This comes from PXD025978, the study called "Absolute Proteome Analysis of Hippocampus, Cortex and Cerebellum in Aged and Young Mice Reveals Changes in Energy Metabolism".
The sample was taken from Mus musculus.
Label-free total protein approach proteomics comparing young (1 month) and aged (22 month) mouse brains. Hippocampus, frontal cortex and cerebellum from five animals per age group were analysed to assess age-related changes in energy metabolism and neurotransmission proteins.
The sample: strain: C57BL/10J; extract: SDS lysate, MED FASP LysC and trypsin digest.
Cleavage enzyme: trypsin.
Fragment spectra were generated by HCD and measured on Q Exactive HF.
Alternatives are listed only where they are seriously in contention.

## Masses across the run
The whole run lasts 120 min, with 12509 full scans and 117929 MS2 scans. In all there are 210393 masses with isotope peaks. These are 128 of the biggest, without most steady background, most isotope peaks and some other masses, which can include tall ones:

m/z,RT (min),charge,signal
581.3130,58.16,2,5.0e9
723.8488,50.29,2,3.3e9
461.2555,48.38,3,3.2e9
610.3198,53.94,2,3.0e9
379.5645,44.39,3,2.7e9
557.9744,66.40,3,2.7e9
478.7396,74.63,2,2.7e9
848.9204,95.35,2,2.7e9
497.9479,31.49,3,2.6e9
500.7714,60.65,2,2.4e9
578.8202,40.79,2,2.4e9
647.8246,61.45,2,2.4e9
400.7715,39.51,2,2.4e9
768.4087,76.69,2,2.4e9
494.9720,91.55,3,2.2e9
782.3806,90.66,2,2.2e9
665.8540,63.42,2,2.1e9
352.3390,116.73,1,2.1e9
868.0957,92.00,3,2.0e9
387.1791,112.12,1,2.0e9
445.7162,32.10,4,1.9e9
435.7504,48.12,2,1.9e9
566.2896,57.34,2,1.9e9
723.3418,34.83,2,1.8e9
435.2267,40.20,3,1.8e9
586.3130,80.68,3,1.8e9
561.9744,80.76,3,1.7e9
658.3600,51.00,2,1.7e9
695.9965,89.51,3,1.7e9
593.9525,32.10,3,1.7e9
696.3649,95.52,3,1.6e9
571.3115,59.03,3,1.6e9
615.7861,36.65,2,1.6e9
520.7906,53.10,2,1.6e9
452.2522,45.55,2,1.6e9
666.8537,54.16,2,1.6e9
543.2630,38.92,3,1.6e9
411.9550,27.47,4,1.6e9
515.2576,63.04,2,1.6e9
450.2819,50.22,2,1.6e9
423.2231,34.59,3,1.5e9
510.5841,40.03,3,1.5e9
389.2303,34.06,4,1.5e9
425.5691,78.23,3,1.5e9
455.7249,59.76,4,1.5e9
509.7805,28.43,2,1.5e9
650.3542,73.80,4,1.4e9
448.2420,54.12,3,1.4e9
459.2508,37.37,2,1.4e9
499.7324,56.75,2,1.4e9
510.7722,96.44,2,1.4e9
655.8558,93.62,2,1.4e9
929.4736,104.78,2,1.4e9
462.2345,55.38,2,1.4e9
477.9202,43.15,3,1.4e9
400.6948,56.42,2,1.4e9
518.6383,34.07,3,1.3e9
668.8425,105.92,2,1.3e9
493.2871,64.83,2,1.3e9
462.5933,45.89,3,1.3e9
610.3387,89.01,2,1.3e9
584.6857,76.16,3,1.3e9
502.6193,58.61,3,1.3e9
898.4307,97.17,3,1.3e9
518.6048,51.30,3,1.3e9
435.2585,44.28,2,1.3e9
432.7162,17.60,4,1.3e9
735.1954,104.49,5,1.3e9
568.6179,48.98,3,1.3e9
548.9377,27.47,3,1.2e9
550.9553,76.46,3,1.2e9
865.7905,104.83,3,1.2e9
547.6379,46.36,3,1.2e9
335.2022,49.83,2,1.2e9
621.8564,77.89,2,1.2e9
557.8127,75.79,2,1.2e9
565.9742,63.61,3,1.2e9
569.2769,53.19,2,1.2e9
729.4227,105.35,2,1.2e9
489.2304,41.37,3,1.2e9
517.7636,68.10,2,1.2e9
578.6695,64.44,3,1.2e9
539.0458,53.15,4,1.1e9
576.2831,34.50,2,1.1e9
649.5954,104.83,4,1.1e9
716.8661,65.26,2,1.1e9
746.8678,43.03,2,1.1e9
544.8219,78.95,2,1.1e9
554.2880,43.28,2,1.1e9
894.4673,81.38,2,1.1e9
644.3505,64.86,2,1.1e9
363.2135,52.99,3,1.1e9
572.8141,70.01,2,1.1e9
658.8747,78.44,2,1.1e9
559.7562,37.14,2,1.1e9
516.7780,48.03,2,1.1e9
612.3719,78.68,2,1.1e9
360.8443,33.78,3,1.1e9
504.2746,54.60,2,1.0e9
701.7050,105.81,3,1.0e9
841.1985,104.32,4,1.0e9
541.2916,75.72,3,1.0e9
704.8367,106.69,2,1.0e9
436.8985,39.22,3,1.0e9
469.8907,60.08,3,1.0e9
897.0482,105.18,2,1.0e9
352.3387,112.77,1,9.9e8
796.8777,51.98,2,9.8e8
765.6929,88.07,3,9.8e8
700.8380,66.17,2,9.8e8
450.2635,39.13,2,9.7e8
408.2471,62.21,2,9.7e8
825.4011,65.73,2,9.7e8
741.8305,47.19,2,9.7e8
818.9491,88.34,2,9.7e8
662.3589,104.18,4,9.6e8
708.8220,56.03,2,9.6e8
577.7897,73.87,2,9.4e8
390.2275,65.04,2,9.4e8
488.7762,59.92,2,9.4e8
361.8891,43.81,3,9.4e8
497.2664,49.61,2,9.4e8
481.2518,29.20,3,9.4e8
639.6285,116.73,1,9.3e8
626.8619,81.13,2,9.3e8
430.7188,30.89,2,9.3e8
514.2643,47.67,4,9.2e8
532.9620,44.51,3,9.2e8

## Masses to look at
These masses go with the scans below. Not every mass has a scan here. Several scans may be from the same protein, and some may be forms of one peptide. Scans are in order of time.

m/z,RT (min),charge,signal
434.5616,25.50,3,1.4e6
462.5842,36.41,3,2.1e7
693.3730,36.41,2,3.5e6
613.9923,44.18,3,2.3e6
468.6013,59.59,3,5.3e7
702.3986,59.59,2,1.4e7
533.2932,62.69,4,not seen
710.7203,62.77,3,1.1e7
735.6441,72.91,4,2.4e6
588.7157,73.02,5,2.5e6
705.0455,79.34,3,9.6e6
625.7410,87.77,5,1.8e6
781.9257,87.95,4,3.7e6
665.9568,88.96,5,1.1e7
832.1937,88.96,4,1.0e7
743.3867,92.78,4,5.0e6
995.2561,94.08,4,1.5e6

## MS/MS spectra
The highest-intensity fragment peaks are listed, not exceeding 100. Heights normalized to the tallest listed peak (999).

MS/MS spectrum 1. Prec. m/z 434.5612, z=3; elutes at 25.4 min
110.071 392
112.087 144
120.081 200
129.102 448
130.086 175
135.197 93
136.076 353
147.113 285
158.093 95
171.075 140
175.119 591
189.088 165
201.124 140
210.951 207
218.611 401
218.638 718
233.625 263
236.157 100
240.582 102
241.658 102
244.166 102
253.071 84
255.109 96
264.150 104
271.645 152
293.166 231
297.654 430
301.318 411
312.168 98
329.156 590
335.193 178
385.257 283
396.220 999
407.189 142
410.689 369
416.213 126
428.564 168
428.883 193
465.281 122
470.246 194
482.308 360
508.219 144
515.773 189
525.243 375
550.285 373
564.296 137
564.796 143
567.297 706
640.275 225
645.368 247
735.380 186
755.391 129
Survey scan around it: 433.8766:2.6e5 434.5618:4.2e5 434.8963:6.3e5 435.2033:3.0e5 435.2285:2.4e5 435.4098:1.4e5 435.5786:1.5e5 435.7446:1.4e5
Explained peaks: {"y10+++": 396.220, "y1": 175.119, "b3": 329.156, "b7++": 410.689, "y4": 482.308, "imm(Y)": 136.076, "y3": 385.257, "y5": 645.368, "b6-NH3": 640.275, "prec-NH3+++": 428.883, "y9++": 515.773, "prec-H2O+++": 428.564, "b5++": 271.645, "imm(R-NH3)": 112.087, "y4-NH3": 465.281, "y4++": 241.658, "b2-NH3": 255.109, "y1-NH3": 158.093}
Interpretation: DRGGRDYPPLR [confident]

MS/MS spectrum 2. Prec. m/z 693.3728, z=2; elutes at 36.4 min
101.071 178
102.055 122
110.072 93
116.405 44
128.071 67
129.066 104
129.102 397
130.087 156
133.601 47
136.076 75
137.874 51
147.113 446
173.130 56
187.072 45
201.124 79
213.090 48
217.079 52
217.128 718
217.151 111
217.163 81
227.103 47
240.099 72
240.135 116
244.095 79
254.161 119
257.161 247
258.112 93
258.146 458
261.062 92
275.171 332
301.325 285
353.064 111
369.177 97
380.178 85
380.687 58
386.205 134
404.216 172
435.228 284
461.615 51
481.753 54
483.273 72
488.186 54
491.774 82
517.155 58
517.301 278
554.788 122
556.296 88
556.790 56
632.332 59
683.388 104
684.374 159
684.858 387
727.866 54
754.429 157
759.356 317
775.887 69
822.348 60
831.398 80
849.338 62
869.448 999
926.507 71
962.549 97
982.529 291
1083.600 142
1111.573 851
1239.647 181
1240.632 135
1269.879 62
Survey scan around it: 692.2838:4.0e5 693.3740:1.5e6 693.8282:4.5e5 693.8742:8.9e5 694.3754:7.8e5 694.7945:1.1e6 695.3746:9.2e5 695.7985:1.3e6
Explained peaks: {"b8": 869.448, "b10": 1111.573, "y2-NH3": 258.146, "y1": 147.113, "y1-H2O": 129.102, "prec-NH3++": 684.858, "y2": 275.171, "b9": 982.529, "b8++": 435.228, "y4": 517.301, "y2-H2O": 257.161, "b11": 1239.647, "imm(Q)": 101.071, "y3": 404.216, "prec-H2O++": 684.374, "b7": 754.429, "y1-NH3": 130.087, "y3-H2O": 386.205, "imm(E)": 102.055, "b2": 254.161, "b6": 683.388, "internal-EQ": 258.112, "b10++": 556.296, "b9++": 491.774, "internal-SL": 201.124, "internal-EQ-H2O": 240.099, "b4": 483.273, "y5": 632.332, "internal-SL-CO": 173.130, "internal-AD": 187.072}
Interpretation: PRQTSLADLEQK [confident]

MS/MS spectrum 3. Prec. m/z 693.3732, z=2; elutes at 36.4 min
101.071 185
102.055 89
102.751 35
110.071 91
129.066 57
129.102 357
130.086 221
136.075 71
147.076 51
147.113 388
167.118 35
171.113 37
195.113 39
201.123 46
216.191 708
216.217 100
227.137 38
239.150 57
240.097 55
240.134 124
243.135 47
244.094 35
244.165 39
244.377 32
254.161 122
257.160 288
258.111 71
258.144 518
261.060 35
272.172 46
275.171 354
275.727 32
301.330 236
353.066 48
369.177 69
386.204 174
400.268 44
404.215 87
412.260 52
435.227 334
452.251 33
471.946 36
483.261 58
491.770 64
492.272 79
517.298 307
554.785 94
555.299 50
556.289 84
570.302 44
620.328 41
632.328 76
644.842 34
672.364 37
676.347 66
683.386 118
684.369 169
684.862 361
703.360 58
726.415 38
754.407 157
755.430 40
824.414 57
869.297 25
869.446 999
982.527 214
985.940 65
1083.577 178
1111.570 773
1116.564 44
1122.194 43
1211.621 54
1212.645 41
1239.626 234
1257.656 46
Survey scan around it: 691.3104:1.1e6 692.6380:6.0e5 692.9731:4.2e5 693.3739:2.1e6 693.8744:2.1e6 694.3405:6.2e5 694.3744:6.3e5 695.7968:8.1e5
The same precursor as scan 2 and at about the same time. Recurring here: scan 2's b10, b10++, b11, y1, y2, y3, y4 and y5.
Explained peaks: {"b8": 869.446, "b10": 1111.570, "y2-NH3": 258.144, "y1": 147.113, "prec-NH3++": 684.862, "y1-H2O": 129.102, "y2": 275.171, "b8++": 435.227, "y4": 517.298, "y2-H2O": 257.160, "b11": 1239.626, "y1-NH3": 130.086, "b9": 982.527, "imm(Q)": 101.071, "a10": 1083.577, "y3-H2O": 386.204, "prec-H2O++": 684.369, "b7": 754.407, "b2": 254.161, "b6": 683.386, "imm(E)": 102.055, "y3": 404.215, "b10++": 556.289, "b9++ isotope": 492.272, "y5": 632.328, "b9++": 491.770, "y6": 703.360, "b4": 483.261, "internal-LE": 243.135, "internal-SL": 201.123, "b5": 570.302, "b11++": 620.328, "y11++": 644.842, "y8++": 452.251}
Interpretation: PRQTSLADLEQK [confident]

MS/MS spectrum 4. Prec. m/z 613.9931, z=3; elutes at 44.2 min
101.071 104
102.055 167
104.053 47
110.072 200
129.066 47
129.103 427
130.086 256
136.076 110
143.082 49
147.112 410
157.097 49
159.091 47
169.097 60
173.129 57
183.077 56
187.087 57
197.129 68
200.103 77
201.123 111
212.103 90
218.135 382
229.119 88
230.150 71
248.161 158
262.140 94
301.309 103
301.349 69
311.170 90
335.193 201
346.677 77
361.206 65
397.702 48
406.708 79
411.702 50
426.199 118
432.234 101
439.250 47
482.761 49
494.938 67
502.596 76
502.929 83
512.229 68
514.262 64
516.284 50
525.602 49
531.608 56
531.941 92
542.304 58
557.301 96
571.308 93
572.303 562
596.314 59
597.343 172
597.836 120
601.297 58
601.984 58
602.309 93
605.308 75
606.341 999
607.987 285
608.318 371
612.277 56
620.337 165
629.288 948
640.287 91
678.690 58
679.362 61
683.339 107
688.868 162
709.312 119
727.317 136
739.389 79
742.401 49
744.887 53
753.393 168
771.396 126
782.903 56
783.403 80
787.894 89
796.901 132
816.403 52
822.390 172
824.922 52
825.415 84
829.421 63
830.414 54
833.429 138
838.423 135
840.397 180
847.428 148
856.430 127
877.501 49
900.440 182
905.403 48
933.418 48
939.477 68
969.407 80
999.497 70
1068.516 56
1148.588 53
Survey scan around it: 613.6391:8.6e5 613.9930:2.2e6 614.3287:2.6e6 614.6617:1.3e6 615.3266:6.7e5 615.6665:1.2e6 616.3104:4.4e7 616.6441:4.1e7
Explained peaks: {"y10++": 606.341, "b5": 629.288, "y1-H2O": 129.103, "y1": 147.112, "prec-NH3+++": 608.318, "prec-H2O+++": 607.987, "y1-NH3": 130.086, "y3": 335.193, "imm(H)": 110.072, "y10-H2O++": 597.343, "b12++": 753.393, "a1": 102.055, "b10++": 620.337, "b11++": 688.868, "y2": 248.161, "b14++": 847.428, "b14-H2O++": 838.423, "b13++": 796.901, "internal-LD-CO": 201.123, "b13-H2O++": 787.894, "internal-LD": 229.119, "y2-H2O": 230.150, "y12+++": 494.938, "b4": 514.262, "y5": 601.297}
Interpretation: ELDRDLRLVEHESTK [confident]

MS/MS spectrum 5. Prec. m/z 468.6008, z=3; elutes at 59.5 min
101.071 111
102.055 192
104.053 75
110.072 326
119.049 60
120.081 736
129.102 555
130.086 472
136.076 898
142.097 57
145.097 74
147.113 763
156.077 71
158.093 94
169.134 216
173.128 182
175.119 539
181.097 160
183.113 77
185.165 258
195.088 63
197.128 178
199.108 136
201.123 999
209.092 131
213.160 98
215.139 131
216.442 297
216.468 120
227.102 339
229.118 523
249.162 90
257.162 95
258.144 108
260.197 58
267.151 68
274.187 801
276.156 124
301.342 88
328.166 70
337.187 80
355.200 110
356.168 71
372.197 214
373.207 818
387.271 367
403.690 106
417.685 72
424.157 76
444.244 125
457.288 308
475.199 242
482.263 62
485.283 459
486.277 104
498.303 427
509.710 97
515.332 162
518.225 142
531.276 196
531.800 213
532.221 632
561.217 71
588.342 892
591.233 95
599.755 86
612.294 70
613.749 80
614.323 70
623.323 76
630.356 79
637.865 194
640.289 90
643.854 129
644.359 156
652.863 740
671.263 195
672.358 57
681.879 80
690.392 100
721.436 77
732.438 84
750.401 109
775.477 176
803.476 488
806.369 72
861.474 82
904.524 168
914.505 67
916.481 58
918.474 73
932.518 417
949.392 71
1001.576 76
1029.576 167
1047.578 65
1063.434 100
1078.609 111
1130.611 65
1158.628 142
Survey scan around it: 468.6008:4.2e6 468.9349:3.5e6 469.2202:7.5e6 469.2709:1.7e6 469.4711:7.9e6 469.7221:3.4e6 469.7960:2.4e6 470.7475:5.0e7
Explained peaks: {"a2": 201.123, "imm(Y)": 136.076, "y10++": 588.342, "y3": 373.207, "y1": 147.113, "y11++": 652.863, "y1-H2O": 129.102, "b2": 229.118, "y1-NH3": 130.086, "internal-EIVR": 498.303, "y9++": 531.800, "y5": 531.276, "imm(E)": 102.055, "y6": 644.359, "y11-H2O++": 643.854, "y4": 444.244, "y2": 276.156, "y3-H2O": 355.200, "y2-H2O": 258.144, "y8++": 482.263}
Interpretation: VEIVRYISAPEK [confident]

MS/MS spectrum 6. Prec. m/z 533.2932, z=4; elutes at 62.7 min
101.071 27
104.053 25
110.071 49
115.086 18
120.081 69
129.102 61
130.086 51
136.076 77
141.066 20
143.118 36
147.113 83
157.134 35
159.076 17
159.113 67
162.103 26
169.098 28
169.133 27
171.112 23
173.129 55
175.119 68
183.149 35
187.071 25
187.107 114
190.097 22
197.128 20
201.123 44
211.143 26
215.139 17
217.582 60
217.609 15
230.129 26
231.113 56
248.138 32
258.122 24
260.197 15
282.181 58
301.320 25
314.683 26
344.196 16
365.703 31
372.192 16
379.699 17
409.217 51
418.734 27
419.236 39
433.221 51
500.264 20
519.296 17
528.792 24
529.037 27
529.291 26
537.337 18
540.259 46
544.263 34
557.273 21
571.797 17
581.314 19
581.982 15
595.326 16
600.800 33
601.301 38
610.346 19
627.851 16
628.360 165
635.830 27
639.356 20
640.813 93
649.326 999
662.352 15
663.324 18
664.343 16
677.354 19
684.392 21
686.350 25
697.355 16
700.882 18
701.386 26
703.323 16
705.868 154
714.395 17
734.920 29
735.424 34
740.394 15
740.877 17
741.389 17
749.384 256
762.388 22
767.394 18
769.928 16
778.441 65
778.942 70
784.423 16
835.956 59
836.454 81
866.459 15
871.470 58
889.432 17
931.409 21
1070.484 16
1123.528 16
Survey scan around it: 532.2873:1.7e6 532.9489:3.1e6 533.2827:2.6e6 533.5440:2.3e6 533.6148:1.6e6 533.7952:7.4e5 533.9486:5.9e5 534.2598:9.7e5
Explained peaks: {"y5": 628.360, "y1": 147.113, "y14++ isotope": 836.454, "y13++ isotope": 778.942, "imm(F)": 120.081, "y13++": 778.441, "y1-H2O": 129.102, "y14++": 835.956, "y15++": 871.470, "y1-NH3": 130.086, "y12++ isotope": 735.424, "a2": 248.138, "y12++": 734.920, "prec-NH3++++": 529.037, "b11-H2O++": 635.830, "a1": 101.071, "y5++": 314.683, "prec-NH3++++ isotope": 529.291, "b12-H2O++": 686.350, "imm(M)": 104.053, "prec-H2O++++": 528.792, "b2-H2O": 258.122, "b5-H2O": 557.273, "y11++": 684.392, "y15+++": 581.314, "b10-H2O++": 571.797, "y13+++": 519.296, "y10++": 627.851, "b3-NH3": 372.192, "y13-NH3++": 769.928}
Interpretation: QFIADSTLRQQTLPRPMK [probable]
Likely co-fragmented peptide: VSIPIRNNYMYAR, charge 3, m/z 532.95; its peaks: y1 175.119, b2 187.107, y3 409.217, y4 540.259, y5 703.323, y7 931.409

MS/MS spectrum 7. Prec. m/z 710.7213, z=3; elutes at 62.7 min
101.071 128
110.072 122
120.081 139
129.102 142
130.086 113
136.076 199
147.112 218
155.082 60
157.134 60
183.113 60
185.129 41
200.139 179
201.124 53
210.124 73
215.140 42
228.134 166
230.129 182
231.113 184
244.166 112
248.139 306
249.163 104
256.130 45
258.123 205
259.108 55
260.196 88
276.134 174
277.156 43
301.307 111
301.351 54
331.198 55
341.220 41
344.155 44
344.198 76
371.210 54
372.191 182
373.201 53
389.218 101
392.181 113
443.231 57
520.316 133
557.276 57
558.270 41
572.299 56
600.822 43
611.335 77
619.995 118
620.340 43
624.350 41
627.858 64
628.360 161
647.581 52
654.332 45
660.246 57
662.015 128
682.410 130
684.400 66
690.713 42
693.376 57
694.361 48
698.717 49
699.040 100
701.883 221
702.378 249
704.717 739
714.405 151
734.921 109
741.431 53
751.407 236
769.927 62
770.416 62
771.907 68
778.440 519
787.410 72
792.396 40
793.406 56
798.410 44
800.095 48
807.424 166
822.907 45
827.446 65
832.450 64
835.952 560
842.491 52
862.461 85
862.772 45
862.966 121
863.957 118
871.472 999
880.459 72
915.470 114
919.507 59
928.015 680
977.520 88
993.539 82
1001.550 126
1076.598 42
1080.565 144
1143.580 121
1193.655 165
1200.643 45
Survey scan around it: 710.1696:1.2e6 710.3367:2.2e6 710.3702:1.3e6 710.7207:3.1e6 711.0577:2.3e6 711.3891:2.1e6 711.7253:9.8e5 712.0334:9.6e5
The same neutral mass as scan 6, in a different charge state and at about the same time. The peaks in common include scan 6's y1, y5, y10++, y11++, y12++, y13++, y14++ and y15++.
Explained peaks: {"y15++": 871.472, "prec-H2O+++": 704.717, "y16++": 928.015, "y14++": 835.952, "y13++": 778.440, "a2": 248.139, "y1": 147.112, "b2-H2O": 258.123, "b3-NH3": 372.191, "b2": 276.134, "y5": 628.360, "y1-H2O": 129.102, "imm(F)": 120.081, "a1": 101.071, "y17++": 1001.550, "y15-NH3++": 862.966, "b10-NH3": 1143.580, "y1-NH3": 130.086, "y12++": 734.921, "b3": 389.218, "y15-H2O++": 862.461, "y5-NH3": 611.335, "y11++": 684.400, "y14-NH3++": 827.446, "y10++": 627.858, "y13-NH3++": 769.927, "internal-IA-CO": 157.134, "y16-NH3++": 919.507, "b4-NH3": 443.231, "b5-H2O": 557.276, "b2-NH3": 259.108, "b3-H2O": 371.210, "y7": 842.491, "internal-TL": 215.140, "internal-IA": 185.129}
Interpretation: QFIADSTLRQQTLPRPMK [confident]

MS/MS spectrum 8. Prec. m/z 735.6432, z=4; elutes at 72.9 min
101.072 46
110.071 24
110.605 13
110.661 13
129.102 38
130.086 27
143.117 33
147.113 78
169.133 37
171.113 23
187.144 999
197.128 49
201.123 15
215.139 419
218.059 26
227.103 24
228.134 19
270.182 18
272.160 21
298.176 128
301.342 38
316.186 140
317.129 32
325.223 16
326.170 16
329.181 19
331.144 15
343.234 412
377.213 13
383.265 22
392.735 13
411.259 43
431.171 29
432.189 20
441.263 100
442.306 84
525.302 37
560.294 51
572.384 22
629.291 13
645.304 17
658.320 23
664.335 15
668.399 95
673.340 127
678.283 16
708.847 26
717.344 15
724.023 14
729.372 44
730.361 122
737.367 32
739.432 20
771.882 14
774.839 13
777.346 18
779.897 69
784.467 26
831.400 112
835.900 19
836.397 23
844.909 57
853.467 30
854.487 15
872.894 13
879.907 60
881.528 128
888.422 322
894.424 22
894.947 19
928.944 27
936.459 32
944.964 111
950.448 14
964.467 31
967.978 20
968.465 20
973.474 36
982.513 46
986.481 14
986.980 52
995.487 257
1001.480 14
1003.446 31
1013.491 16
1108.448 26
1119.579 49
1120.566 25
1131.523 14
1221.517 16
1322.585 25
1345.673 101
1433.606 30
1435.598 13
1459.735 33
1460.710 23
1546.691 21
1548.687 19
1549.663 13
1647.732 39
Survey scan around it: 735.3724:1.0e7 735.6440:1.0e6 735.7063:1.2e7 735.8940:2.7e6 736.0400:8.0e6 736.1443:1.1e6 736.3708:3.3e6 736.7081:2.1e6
Explained peaks: {"y8": 881.528, "y8++": 441.263, "y1": 147.113, "b15++": 844.909, "imm(Q)": 101.072, "y1-H2O": 129.102, "b18++": 973.474, "b13++": 737.367, "b18-H2O++": 964.467, "y1-NH3": 130.086, "b17-H2O++": 928.944, "y7": 784.467, "b12++": 708.847, "imm(H)": 110.071, "b15-NH3++": 836.397, "y5": 572.384, "b15-H2O++": 835.900, "b14-H2O++": 771.882, "y7++": 392.735}
Interpretation: ERFSLYQHQGGLGSQVSALPPN[+0.9840]GLVRK [unlikely]

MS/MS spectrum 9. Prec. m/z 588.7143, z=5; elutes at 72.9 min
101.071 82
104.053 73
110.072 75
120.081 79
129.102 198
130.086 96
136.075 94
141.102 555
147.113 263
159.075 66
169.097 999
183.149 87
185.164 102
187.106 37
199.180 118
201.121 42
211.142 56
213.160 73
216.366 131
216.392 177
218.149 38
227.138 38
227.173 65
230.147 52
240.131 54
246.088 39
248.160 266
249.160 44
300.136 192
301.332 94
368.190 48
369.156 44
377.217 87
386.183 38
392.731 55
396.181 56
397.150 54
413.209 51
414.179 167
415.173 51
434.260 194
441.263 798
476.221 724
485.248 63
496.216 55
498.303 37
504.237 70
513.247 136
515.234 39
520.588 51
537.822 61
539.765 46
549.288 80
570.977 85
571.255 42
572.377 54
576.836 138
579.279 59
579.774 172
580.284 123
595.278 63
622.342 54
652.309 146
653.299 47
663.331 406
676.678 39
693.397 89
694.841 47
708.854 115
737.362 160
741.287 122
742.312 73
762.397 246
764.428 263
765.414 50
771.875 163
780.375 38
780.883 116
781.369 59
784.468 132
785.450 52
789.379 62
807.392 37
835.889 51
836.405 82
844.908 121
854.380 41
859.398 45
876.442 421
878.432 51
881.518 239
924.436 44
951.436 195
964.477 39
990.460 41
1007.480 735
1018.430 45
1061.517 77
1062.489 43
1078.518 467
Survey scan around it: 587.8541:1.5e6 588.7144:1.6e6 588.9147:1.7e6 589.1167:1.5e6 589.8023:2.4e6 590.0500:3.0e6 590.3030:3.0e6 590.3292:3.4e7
Explained peaks: {"y8++": 441.263, "y1": 147.113, "y8": 881.518, "y1-H2O": 129.102, "b14-H2O++": 771.875, "b13++": 737.362, "b11++": 652.309, "y11++": 576.836, "y7": 784.468, "b15++": 844.908, "b14++": 780.883, "b12++": 708.854, "y1-NH3": 130.086, "imm(Y)": 136.075, "b15-NH3++": 836.405, "imm(Q)": 101.071, "imm(F)": 120.081, "b8": 1061.517, "imm(H)": 110.072, "y7++": 392.731, "y5": 572.377, "b18-H2O++": 964.477}
Interpretation: ERFSLYQHQGGLGSQVSALPPN[+0.9840]GLVRK [probable]

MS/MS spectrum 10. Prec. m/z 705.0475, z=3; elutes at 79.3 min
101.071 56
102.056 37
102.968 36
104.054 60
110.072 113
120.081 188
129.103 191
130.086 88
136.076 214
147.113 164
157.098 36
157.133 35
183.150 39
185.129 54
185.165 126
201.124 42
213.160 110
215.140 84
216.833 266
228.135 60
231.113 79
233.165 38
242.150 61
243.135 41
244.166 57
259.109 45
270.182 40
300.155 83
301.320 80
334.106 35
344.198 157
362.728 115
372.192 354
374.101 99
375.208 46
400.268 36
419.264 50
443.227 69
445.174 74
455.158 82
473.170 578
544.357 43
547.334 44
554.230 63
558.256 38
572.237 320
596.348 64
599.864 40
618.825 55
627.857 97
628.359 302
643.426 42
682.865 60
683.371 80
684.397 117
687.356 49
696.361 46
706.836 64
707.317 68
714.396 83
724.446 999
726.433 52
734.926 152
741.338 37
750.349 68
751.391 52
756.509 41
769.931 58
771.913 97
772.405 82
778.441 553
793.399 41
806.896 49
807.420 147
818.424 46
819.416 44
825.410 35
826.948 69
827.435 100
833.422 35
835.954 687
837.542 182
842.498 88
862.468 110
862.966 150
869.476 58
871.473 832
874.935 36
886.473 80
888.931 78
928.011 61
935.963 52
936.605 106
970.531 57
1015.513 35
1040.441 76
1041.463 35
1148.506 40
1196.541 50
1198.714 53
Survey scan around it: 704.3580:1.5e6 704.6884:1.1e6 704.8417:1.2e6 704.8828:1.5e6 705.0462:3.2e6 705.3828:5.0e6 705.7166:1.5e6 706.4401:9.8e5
Compared with scan 7, the neutral mass is about 17.02 Da lighter. Recurring here: that scan's y7, y10++, y11++, y12++, y13++, y14++, y15++ and y16++. Moved by the same mass: scan 7's b2 to 259.109, b3 to 372.192.
Explained peaks: {"y15++": 871.473, "y14++": 835.954, "y13++": 778.441, "b3": 372.192, "y5": 628.359, "y1-H2O": 129.103, "imm(F)": 120.081, "y1": 147.113, "a3": 344.198, "y12++": 734.926, "y15-NH3++": 862.966, "y11++": 684.397, "y15-H2O++": 862.468, "y14-NH3++": 827.435, "y10++": 627.857, "y7": 842.498, "y1-NH3": 130.086, "internal-TL": 215.140, "internal-IAD": 300.155, "a2": 231.113, "y14-H2O++": 826.948, "b4": 443.227, "y16++": 928.011, "imm(M)": 104.054, "y13-NH3++": 769.931, "imm(Q)": 101.071, "internal-IA": 185.129, "y3": 375.208, "b2": 259.109, "b5": 558.256, "b9": 1015.513, "internal-IA-CO": 157.133}
Interpretation: [-17.0265]-QFIADSTLRQQTLPRPMK [confident]
Likely co-fragmented peptide: VLEAELLVLRQK, charge 2, m/z 705.94; its peaks: b2 213.160, y4 544.357, y5 643.426, y6 756.509, y10 1198.714

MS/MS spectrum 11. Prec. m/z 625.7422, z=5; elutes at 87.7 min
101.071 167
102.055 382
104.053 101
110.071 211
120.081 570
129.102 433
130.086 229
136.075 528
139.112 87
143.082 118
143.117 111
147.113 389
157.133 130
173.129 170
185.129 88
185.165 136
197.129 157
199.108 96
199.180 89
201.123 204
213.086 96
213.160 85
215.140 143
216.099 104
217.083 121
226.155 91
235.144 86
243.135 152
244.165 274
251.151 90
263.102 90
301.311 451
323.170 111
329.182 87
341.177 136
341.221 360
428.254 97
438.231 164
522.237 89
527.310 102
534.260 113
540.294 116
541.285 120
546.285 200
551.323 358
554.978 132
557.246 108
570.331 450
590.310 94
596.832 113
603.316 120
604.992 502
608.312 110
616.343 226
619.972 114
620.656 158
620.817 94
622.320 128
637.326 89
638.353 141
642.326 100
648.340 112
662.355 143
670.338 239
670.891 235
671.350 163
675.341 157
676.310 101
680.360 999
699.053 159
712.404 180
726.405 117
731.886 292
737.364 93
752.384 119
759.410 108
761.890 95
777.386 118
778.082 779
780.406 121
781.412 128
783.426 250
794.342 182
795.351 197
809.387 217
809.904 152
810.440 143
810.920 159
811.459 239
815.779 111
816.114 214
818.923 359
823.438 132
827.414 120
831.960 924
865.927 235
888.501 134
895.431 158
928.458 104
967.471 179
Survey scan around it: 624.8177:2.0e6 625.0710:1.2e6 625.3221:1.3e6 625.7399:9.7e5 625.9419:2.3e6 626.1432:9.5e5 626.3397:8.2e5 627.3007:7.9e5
Explained peaks: {"b6": 680.360, "y15++": 831.960, "y21+++": 778.082, "imm(Y)": 136.075, "y10++": 570.331, "y1-H2O": 129.102, "y1": 147.113, "imm(E)": 102.055, "y3": 341.221, "b5": 551.323, "b13++": 731.886, "y2": 244.165, "y14++": 783.426, "y1-NH3": 130.086, "y22+++ isotope": 816.114, "imm(H)": 110.071, "internal-SL": 201.123, "y6": 712.404, "internal-SL-CO": 173.129, "imm(Q)": 101.071, "b4": 438.231, "b12++": 675.341, "internal-LE": 243.135, "internal-LE-CO": 215.140, "b6-H2O": 662.355, "y17+++": 638.353, "b3": 341.177, "internal-LV-CO": 185.165, "y16++": 888.501, "y15-NH3++": 823.438, "y15+++": 554.978, "internal-ES": 217.083, "b14++": 780.406, "y13-NH3++": 726.405, "b3-H2O": 323.170, "y22+++": 815.779, "b17-NH3++": 928.458, "internal-SQ": 216.099, "internal-PD": 213.086, "b2": 226.155, "internal-HL": 251.151, "internal-LSQ": 329.182, "y4++": 235.144, "internal-LV": 213.160}
Interpretation: KPDPLEIGYQAHLPPESLSQLVSRQPPK [confident]

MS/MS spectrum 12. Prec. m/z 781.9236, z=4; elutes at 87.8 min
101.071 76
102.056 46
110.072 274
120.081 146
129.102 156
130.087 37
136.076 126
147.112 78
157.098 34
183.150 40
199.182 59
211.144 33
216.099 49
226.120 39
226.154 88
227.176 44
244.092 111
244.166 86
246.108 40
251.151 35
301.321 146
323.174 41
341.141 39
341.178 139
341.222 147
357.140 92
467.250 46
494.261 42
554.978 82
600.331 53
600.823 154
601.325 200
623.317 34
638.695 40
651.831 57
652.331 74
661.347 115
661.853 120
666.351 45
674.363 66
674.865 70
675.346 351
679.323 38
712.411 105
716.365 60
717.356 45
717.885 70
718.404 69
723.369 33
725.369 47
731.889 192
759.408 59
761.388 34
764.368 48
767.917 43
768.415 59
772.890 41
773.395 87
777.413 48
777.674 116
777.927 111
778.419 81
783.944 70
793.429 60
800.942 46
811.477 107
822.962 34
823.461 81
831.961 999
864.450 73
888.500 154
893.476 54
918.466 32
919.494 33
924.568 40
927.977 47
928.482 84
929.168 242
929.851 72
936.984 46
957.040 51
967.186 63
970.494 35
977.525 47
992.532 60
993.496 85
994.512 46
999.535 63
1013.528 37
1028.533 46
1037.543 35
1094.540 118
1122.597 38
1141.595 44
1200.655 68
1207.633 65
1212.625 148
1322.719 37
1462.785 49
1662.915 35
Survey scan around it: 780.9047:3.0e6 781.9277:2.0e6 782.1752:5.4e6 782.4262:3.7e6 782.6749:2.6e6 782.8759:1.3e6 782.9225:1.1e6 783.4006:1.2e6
The same neutral mass as scan 11, in a different charge state and at about the same time. The peaks in common include scan 11's b13++, y1, y2, y3, y6, y15++, y15+++ and y16++.
Explained peaks: {"y15++": 831.961, "b12++": 675.346, "imm(H)": 110.072, "b13++": 731.889, "y1-H2O": 129.102, "y16++": 888.500, "b11": 1212.625, "y3": 341.222, "b3": 341.178, "imm(Y)": 136.076, "prec-NH3++++": 777.674, "prec-NH3++++ isotope": 777.927, "y7": 811.477, "y6": 712.411, "b2": 226.154, "y2": 244.166, "b17-NH3++": 928.482, "y15+++": 554.978, "y15-NH3++": 823.461, "y1": 147.112, "imm(Q)": 101.071, "y27+++": 999.535, "y26+++": 967.186, "b16++": 893.476, "y17++": 957.040, "internal-SQ": 216.099, "b13": 1462.785, "prec-H2O++++": 777.413, "b17-H2O++": 927.977, "b19-NH3++": 1028.533, "b17++": 936.984, "imm(E)": 102.056, "b12-H2O++": 666.351, "b10": 1141.595, "b3-H2O": 323.174, "internal-PL-CO": 183.150, "y8": 924.568, "internal-QP": 226.120, "y1-NH3": 130.087, "b9": 1013.528, "y12-NH3": 1322.719, "internal-HL": 251.151, "y15": 1662.915, "y15-H2O++": 822.962, "internal-PL": 211.144, "b13-NH3++": 723.369}
Interpretation: KPDPLEIGYQAHLPPESLSQLVSRQPPK [confident]

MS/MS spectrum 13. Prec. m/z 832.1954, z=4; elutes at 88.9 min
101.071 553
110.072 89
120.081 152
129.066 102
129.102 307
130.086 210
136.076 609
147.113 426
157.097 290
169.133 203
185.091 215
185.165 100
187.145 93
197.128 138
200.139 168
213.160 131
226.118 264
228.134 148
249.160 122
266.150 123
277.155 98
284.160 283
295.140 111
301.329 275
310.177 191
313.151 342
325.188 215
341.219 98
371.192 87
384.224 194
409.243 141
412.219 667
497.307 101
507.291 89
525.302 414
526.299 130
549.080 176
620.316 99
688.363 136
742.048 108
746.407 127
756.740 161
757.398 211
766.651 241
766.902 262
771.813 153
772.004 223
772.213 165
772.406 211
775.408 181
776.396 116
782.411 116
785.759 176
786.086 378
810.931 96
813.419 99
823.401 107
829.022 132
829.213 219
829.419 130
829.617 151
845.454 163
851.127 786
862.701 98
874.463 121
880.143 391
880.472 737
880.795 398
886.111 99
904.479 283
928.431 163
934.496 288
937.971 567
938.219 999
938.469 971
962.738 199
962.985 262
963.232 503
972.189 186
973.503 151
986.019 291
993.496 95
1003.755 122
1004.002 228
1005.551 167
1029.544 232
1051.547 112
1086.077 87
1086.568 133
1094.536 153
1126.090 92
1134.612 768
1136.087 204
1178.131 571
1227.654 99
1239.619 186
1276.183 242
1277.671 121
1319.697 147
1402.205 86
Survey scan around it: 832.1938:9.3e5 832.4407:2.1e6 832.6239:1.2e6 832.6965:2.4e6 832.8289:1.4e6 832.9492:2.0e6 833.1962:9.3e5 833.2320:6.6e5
Explained peaks: {"y23+++": 851.127, "y20++": 1134.612, "y24+++ isotope": 880.472, "b4": 412.219, "imm(Y)": 136.076, "y21++": 1178.131, "imm(Q)": 101.071, "y1": 147.113, "b5": 525.302, "y24+++": 880.143, "b3": 313.151, "y1-H2O": 129.102, "y17++": 986.019, "a2": 157.097, "y25+++": 934.496, "internal-SPV": 284.160, "y8": 904.479, "internal-PQ": 226.118, "y23++": 1276.183, "y18++": 1029.544, "b2": 185.091, "internal-PQV": 325.188, "b7-H2O": 757.398, "y1-NH3": 130.086, "internal-PV-CO": 169.133, "a4": 384.224, "y11": 1239.619, "y26+++": 972.189, "b7": 775.408, "y21+++": 785.759, "internal-QV-CO": 200.139, "y20+++": 756.740, "imm(F)": 120.081, "internal-QV": 228.134, "y24++": 1319.697, "internal-PV": 197.128, "b6": 688.363, "internal-VL": 213.160, "y6": 746.407, "internal-SPV-H2O": 266.150, "internal-LY-CO": 249.160, "y14-NH3++": 782.411, "y9": 1051.547, "b3-H2O": 295.140, "a5": 497.307, "internal-VL-CO": 185.165, "y11++": 620.316, "y22++": 1227.654, "internal-QVL": 341.219, "internal-LY": 277.155, "y20-NH3++": 1126.090, "imm(H)": 110.072, "b5-H2O": 507.291, "internal-SPVS": 371.192, "y19++": 1086.077}
Interpretation: SPQVLYSPVSPLSPHRLLDTSFASSERLNK [confident]

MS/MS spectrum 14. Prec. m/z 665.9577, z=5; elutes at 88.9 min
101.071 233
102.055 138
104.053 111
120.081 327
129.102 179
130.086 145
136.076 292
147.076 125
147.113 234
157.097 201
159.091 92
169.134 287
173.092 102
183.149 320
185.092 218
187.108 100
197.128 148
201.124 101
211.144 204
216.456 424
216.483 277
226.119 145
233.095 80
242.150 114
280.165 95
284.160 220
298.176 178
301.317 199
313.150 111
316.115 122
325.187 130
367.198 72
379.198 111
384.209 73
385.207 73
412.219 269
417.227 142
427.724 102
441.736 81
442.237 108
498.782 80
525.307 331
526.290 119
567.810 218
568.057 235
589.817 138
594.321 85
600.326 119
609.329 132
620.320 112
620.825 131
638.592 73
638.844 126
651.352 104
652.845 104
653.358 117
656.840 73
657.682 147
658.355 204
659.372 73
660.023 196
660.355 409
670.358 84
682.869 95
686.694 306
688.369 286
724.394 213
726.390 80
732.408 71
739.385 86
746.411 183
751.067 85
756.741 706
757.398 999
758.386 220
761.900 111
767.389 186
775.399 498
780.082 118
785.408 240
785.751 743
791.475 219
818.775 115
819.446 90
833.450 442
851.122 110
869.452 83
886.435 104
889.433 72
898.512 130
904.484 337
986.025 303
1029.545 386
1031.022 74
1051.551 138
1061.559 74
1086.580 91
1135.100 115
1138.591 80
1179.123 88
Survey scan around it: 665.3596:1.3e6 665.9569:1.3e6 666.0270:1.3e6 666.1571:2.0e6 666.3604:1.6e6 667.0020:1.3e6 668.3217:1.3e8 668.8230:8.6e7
The same neutral mass as scan 13, in a different charge state and at about the same time. The peaks in common include scan 13's y8, y9, y11++, y17++, y18++, y20+++, y21+++ and y23+++.
Explained peaks: {"b7-H2O": 757.398, "y21+++": 785.751, "y20+++": 756.741, "b7": 775.399, "y7": 833.450, "y18++": 1029.545, "y8": 904.484, "b5": 525.307, "imm(F)": 120.081, "internal-PL-CO": 183.149, "y18+++": 686.694, "y17++": 986.025, "imm(Y)": 136.076, "internal-PV-CO": 169.134, "b6": 688.369, "b4": 412.219, "y1": 147.113, "imm(Q)": 101.071, "internal-SPV": 284.160, "b2": 185.092, "y19+++": 724.394, "internal-PL": 211.144, "a2": 157.097, "y6": 746.411, "y1-H2O": 129.102, "internal-SPL": 298.176, "internal-PV": 197.128, "y17+++": 657.682, "y1-NH3": 130.086, "internal-PQ": 226.119, "y7++": 417.227, "imm(E)": 102.055, "y9": 1051.551, "y11++ isotope": 620.825, "internal-PQV": 325.187, "y22+++": 818.775, "y11++": 620.320, "b3": 313.150, "y23+++": 851.122, "internal-LS": 201.124, "internal-VS": 187.108, "internal-SPL-H2O": 280.165, "b6-H2O": 670.358, "y10": 1138.591, "internal-SPLS": 385.207}
Interpretation: SPQVLYSPVSPLSPHRLLDTSFASSERLNK [confident]

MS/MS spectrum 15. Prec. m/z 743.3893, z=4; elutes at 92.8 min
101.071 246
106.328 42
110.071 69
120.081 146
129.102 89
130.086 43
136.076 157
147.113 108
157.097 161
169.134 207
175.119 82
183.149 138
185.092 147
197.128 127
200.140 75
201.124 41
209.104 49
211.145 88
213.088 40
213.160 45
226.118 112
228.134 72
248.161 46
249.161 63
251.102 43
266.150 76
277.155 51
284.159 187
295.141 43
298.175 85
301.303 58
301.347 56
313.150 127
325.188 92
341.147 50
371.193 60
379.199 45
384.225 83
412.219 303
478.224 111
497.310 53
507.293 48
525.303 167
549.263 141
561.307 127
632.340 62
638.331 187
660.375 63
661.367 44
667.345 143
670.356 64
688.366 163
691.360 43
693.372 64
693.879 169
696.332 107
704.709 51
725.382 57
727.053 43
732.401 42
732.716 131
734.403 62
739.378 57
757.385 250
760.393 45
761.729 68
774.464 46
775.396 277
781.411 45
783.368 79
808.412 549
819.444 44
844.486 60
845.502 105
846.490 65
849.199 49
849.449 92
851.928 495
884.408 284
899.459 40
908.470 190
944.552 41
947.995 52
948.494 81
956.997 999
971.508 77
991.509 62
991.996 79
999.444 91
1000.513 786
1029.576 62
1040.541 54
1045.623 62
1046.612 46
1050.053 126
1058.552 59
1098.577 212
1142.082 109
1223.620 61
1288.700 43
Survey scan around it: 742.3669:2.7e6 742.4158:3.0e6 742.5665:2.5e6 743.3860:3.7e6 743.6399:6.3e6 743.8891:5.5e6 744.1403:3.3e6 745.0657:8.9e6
Compared with scan 14, the neutral mass is about 355.22 Da lighter. Shared peaks include that scan's b2, b3, b4, b5, b6 and b7. Shifted by that mass, divided by the ion's charge: scan 14's y7 to 478.224 (y4 here), y8 to 549.263 (y5 here), y9 to 696.332 (y6 here), y10 to 783.368 (y7 here), y17++ to 808.412 (y14++ here).
Explained peaks: {"y17++": 956.997, "y18++": 1000.513, "y14++": 808.412, "y15++": 851.928, "b4": 412.219, "y8": 884.408, "b7": 775.396, "b7-H2O": 757.385, "imm(Q)": 101.071, "y20++": 1098.577, "internal-PV-CO": 169.134, "y16++": 908.470, "y17+++": 638.331, "internal-SPV": 284.159, "b5": 525.303, "b6": 688.366, "a2": 157.097, "imm(Y)": 136.076, "b2": 185.092, "imm(F)": 120.081, "y18+++": 667.345, "y5": 549.263, "internal-PL-CO": 183.149, "y20+++": 732.716, "b3": 313.150, "internal-PV": 197.128, "y19++": 1050.053, "internal-PQ": 226.118, "y4": 478.224, "y21++": 1142.082, "y6": 696.332, "internal-PQV": 325.188, "y9": 999.444, "internal-PL": 211.145, "internal-SPL": 298.175, "a4": 384.225, "y1": 175.119, "y17-NH3++": 948.494, "y7": 783.368, "y18-NH3++": 991.996, "internal-SPV-H2O": 266.150, "internal-QV-CO": 200.140, "internal-QV": 228.134, "imm(H)": 110.071, "y21+++": 761.729, "b6-H2O": 670.356, "a6": 660.375, "internal-LY-CO": 249.161, "y18-H2O++": 991.509, "y22++": 1223.620, "internal-SPVS": 371.193, "b10": 1058.552, "b10-H2O": 1040.541, "a5": 497.310, "y17-H2O++": 947.995, "internal-LY": 277.155, "b5-H2O": 507.293, "internal-VL": 213.160, "b3-H2O": 295.141, "internal-YS": 251.102, "y12++": 691.360, "internal-LS": 201.124, "y16-H2O++": 899.459}
Interpretation: SPQVLYSPVSPLSPHRLLDTSFASSER [confident]

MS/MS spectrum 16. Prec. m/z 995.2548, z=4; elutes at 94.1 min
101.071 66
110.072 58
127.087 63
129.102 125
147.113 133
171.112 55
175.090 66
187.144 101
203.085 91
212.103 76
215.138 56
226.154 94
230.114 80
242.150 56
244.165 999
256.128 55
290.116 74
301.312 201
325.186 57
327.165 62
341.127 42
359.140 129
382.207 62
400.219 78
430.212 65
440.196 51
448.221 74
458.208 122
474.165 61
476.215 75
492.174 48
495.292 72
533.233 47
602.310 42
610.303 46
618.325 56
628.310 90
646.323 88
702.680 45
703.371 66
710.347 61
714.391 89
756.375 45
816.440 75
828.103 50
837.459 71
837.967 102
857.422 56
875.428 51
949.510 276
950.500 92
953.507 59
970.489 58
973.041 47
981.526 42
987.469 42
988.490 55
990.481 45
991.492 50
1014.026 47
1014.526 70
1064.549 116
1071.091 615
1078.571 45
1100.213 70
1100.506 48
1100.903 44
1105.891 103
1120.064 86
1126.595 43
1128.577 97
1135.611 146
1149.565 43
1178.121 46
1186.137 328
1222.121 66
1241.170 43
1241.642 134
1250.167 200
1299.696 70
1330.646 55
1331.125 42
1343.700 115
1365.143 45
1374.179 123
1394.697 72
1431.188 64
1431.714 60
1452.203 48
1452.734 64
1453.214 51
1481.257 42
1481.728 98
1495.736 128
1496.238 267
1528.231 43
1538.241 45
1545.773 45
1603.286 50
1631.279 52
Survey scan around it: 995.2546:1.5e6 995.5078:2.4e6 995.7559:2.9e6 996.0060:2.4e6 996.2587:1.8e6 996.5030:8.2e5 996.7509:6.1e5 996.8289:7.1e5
Explained peaks: {"y2": 244.165, "y20++": 1071.091, "y22++": 1186.137, "y18-NH3++": 949.510, "y28++ isotope": 1496.238, "y23++": 1250.167, "y21++": 1135.611, "y23-NH3++": 1241.642, "y1": 147.113, "b4-H2O": 359.140, "y28++": 1495.736, "y1-H2O": 129.102, "b5-H2O": 458.208, "y16++ isotope": 837.967, "internal-TI-CO": 187.144, "y2-H2O": 226.154, "b2": 203.085, "b7-H2O": 628.310, "y20+++": 714.391, "b7": 646.323, "internal-QT": 230.114, "y8-NH3++": 400.219, "internal-QT-H2O": 212.103, "y8": 816.440, "b5": 476.215, "b3": 290.116, "a5": 448.221, "y26++": 1394.697, "y16++": 837.459, "y24++": 1299.696, "y7": 703.371, "a2": 175.090, "imm(Q)": 101.071, "y9": 953.507, "imm(H)": 110.072, "b10-H2O": 970.489, "internal-TI": 215.138, "internal-IQ": 242.150, "a7": 618.325, "b9-H2O": 857.422, "internal-GI": 171.112, "internal-SPA": 256.128, "b9": 875.428, "y27++": 1452.203, "b6": 533.233, "b8-H2O": 756.375, "y21-H2O++": 1126.595, "y23-H2O++": 1241.170, "y6": 602.310}
Interpretation: AMSSVGIQTISDCSVQTEPEQLPRVSPAIHITAATDPK [confident]

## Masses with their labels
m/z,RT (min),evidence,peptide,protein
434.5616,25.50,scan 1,DRGGRDYPPLR,Bsn
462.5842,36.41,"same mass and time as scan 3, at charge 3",PRQTSLADLEQK,Bsn
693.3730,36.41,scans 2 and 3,PRQTSLADLEQK,Bsn
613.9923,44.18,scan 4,ELDRDLRLVEHESTK,Bsn
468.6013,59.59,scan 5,VEIVRYISAPEK,Bsn
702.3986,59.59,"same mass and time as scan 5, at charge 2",VEIVRYISAPEK,Bsn
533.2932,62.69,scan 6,QFIADSTLRQQTLPRPMK,Bsn
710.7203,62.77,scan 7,QFIADSTLRQQTLPRPMK,Bsn
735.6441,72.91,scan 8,ERFSLYQHQGGLGSQVSALPPN[+0.9840]GLVRK (only a guess),"Bsn, if the peptide is right"
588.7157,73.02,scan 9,ERFSLYQHQGGLGSQVSALPPN[+0.9840]GLVRK,Bsn
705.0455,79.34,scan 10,[-17.0265]-QFIADSTLRQQTLPRPMK,Bsn
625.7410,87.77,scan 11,KPDPLEIGYQAHLPPESLSQLVSRQPPK,Bsn
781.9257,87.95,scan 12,KPDPLEIGYQAHLPPESLSQLVSRQPPK,Bsn
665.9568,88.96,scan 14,SPQVLYSPVSPLSPHRLLDTSFASSERLNK,Bsn
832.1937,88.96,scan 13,SPQVLYSPVSPLSPHRLLDTSFASSERLNK,Bsn
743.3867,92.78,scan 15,SPQVLYSPVSPLSPHRLLDTSFASSER,Bsn
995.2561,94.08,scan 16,AMSSVGIQTISDCSVQTEPEQLPRVSPAIHITAATDPK,Bsn

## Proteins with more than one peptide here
- Scans 1, 2, 3, 4, 5, 6, 7, 9, 10, 11, 12, 13, 14, 15 and 16: 10 peptides of Protein bassoon (Bsn, O88737). These scans cover residues 2669-2718, 2771-2828, 2836-2853, 2875-2901, 2952-2966, 3002-3012 and 3154-3165 of its 3942 residues. Scan 8 may belong here too.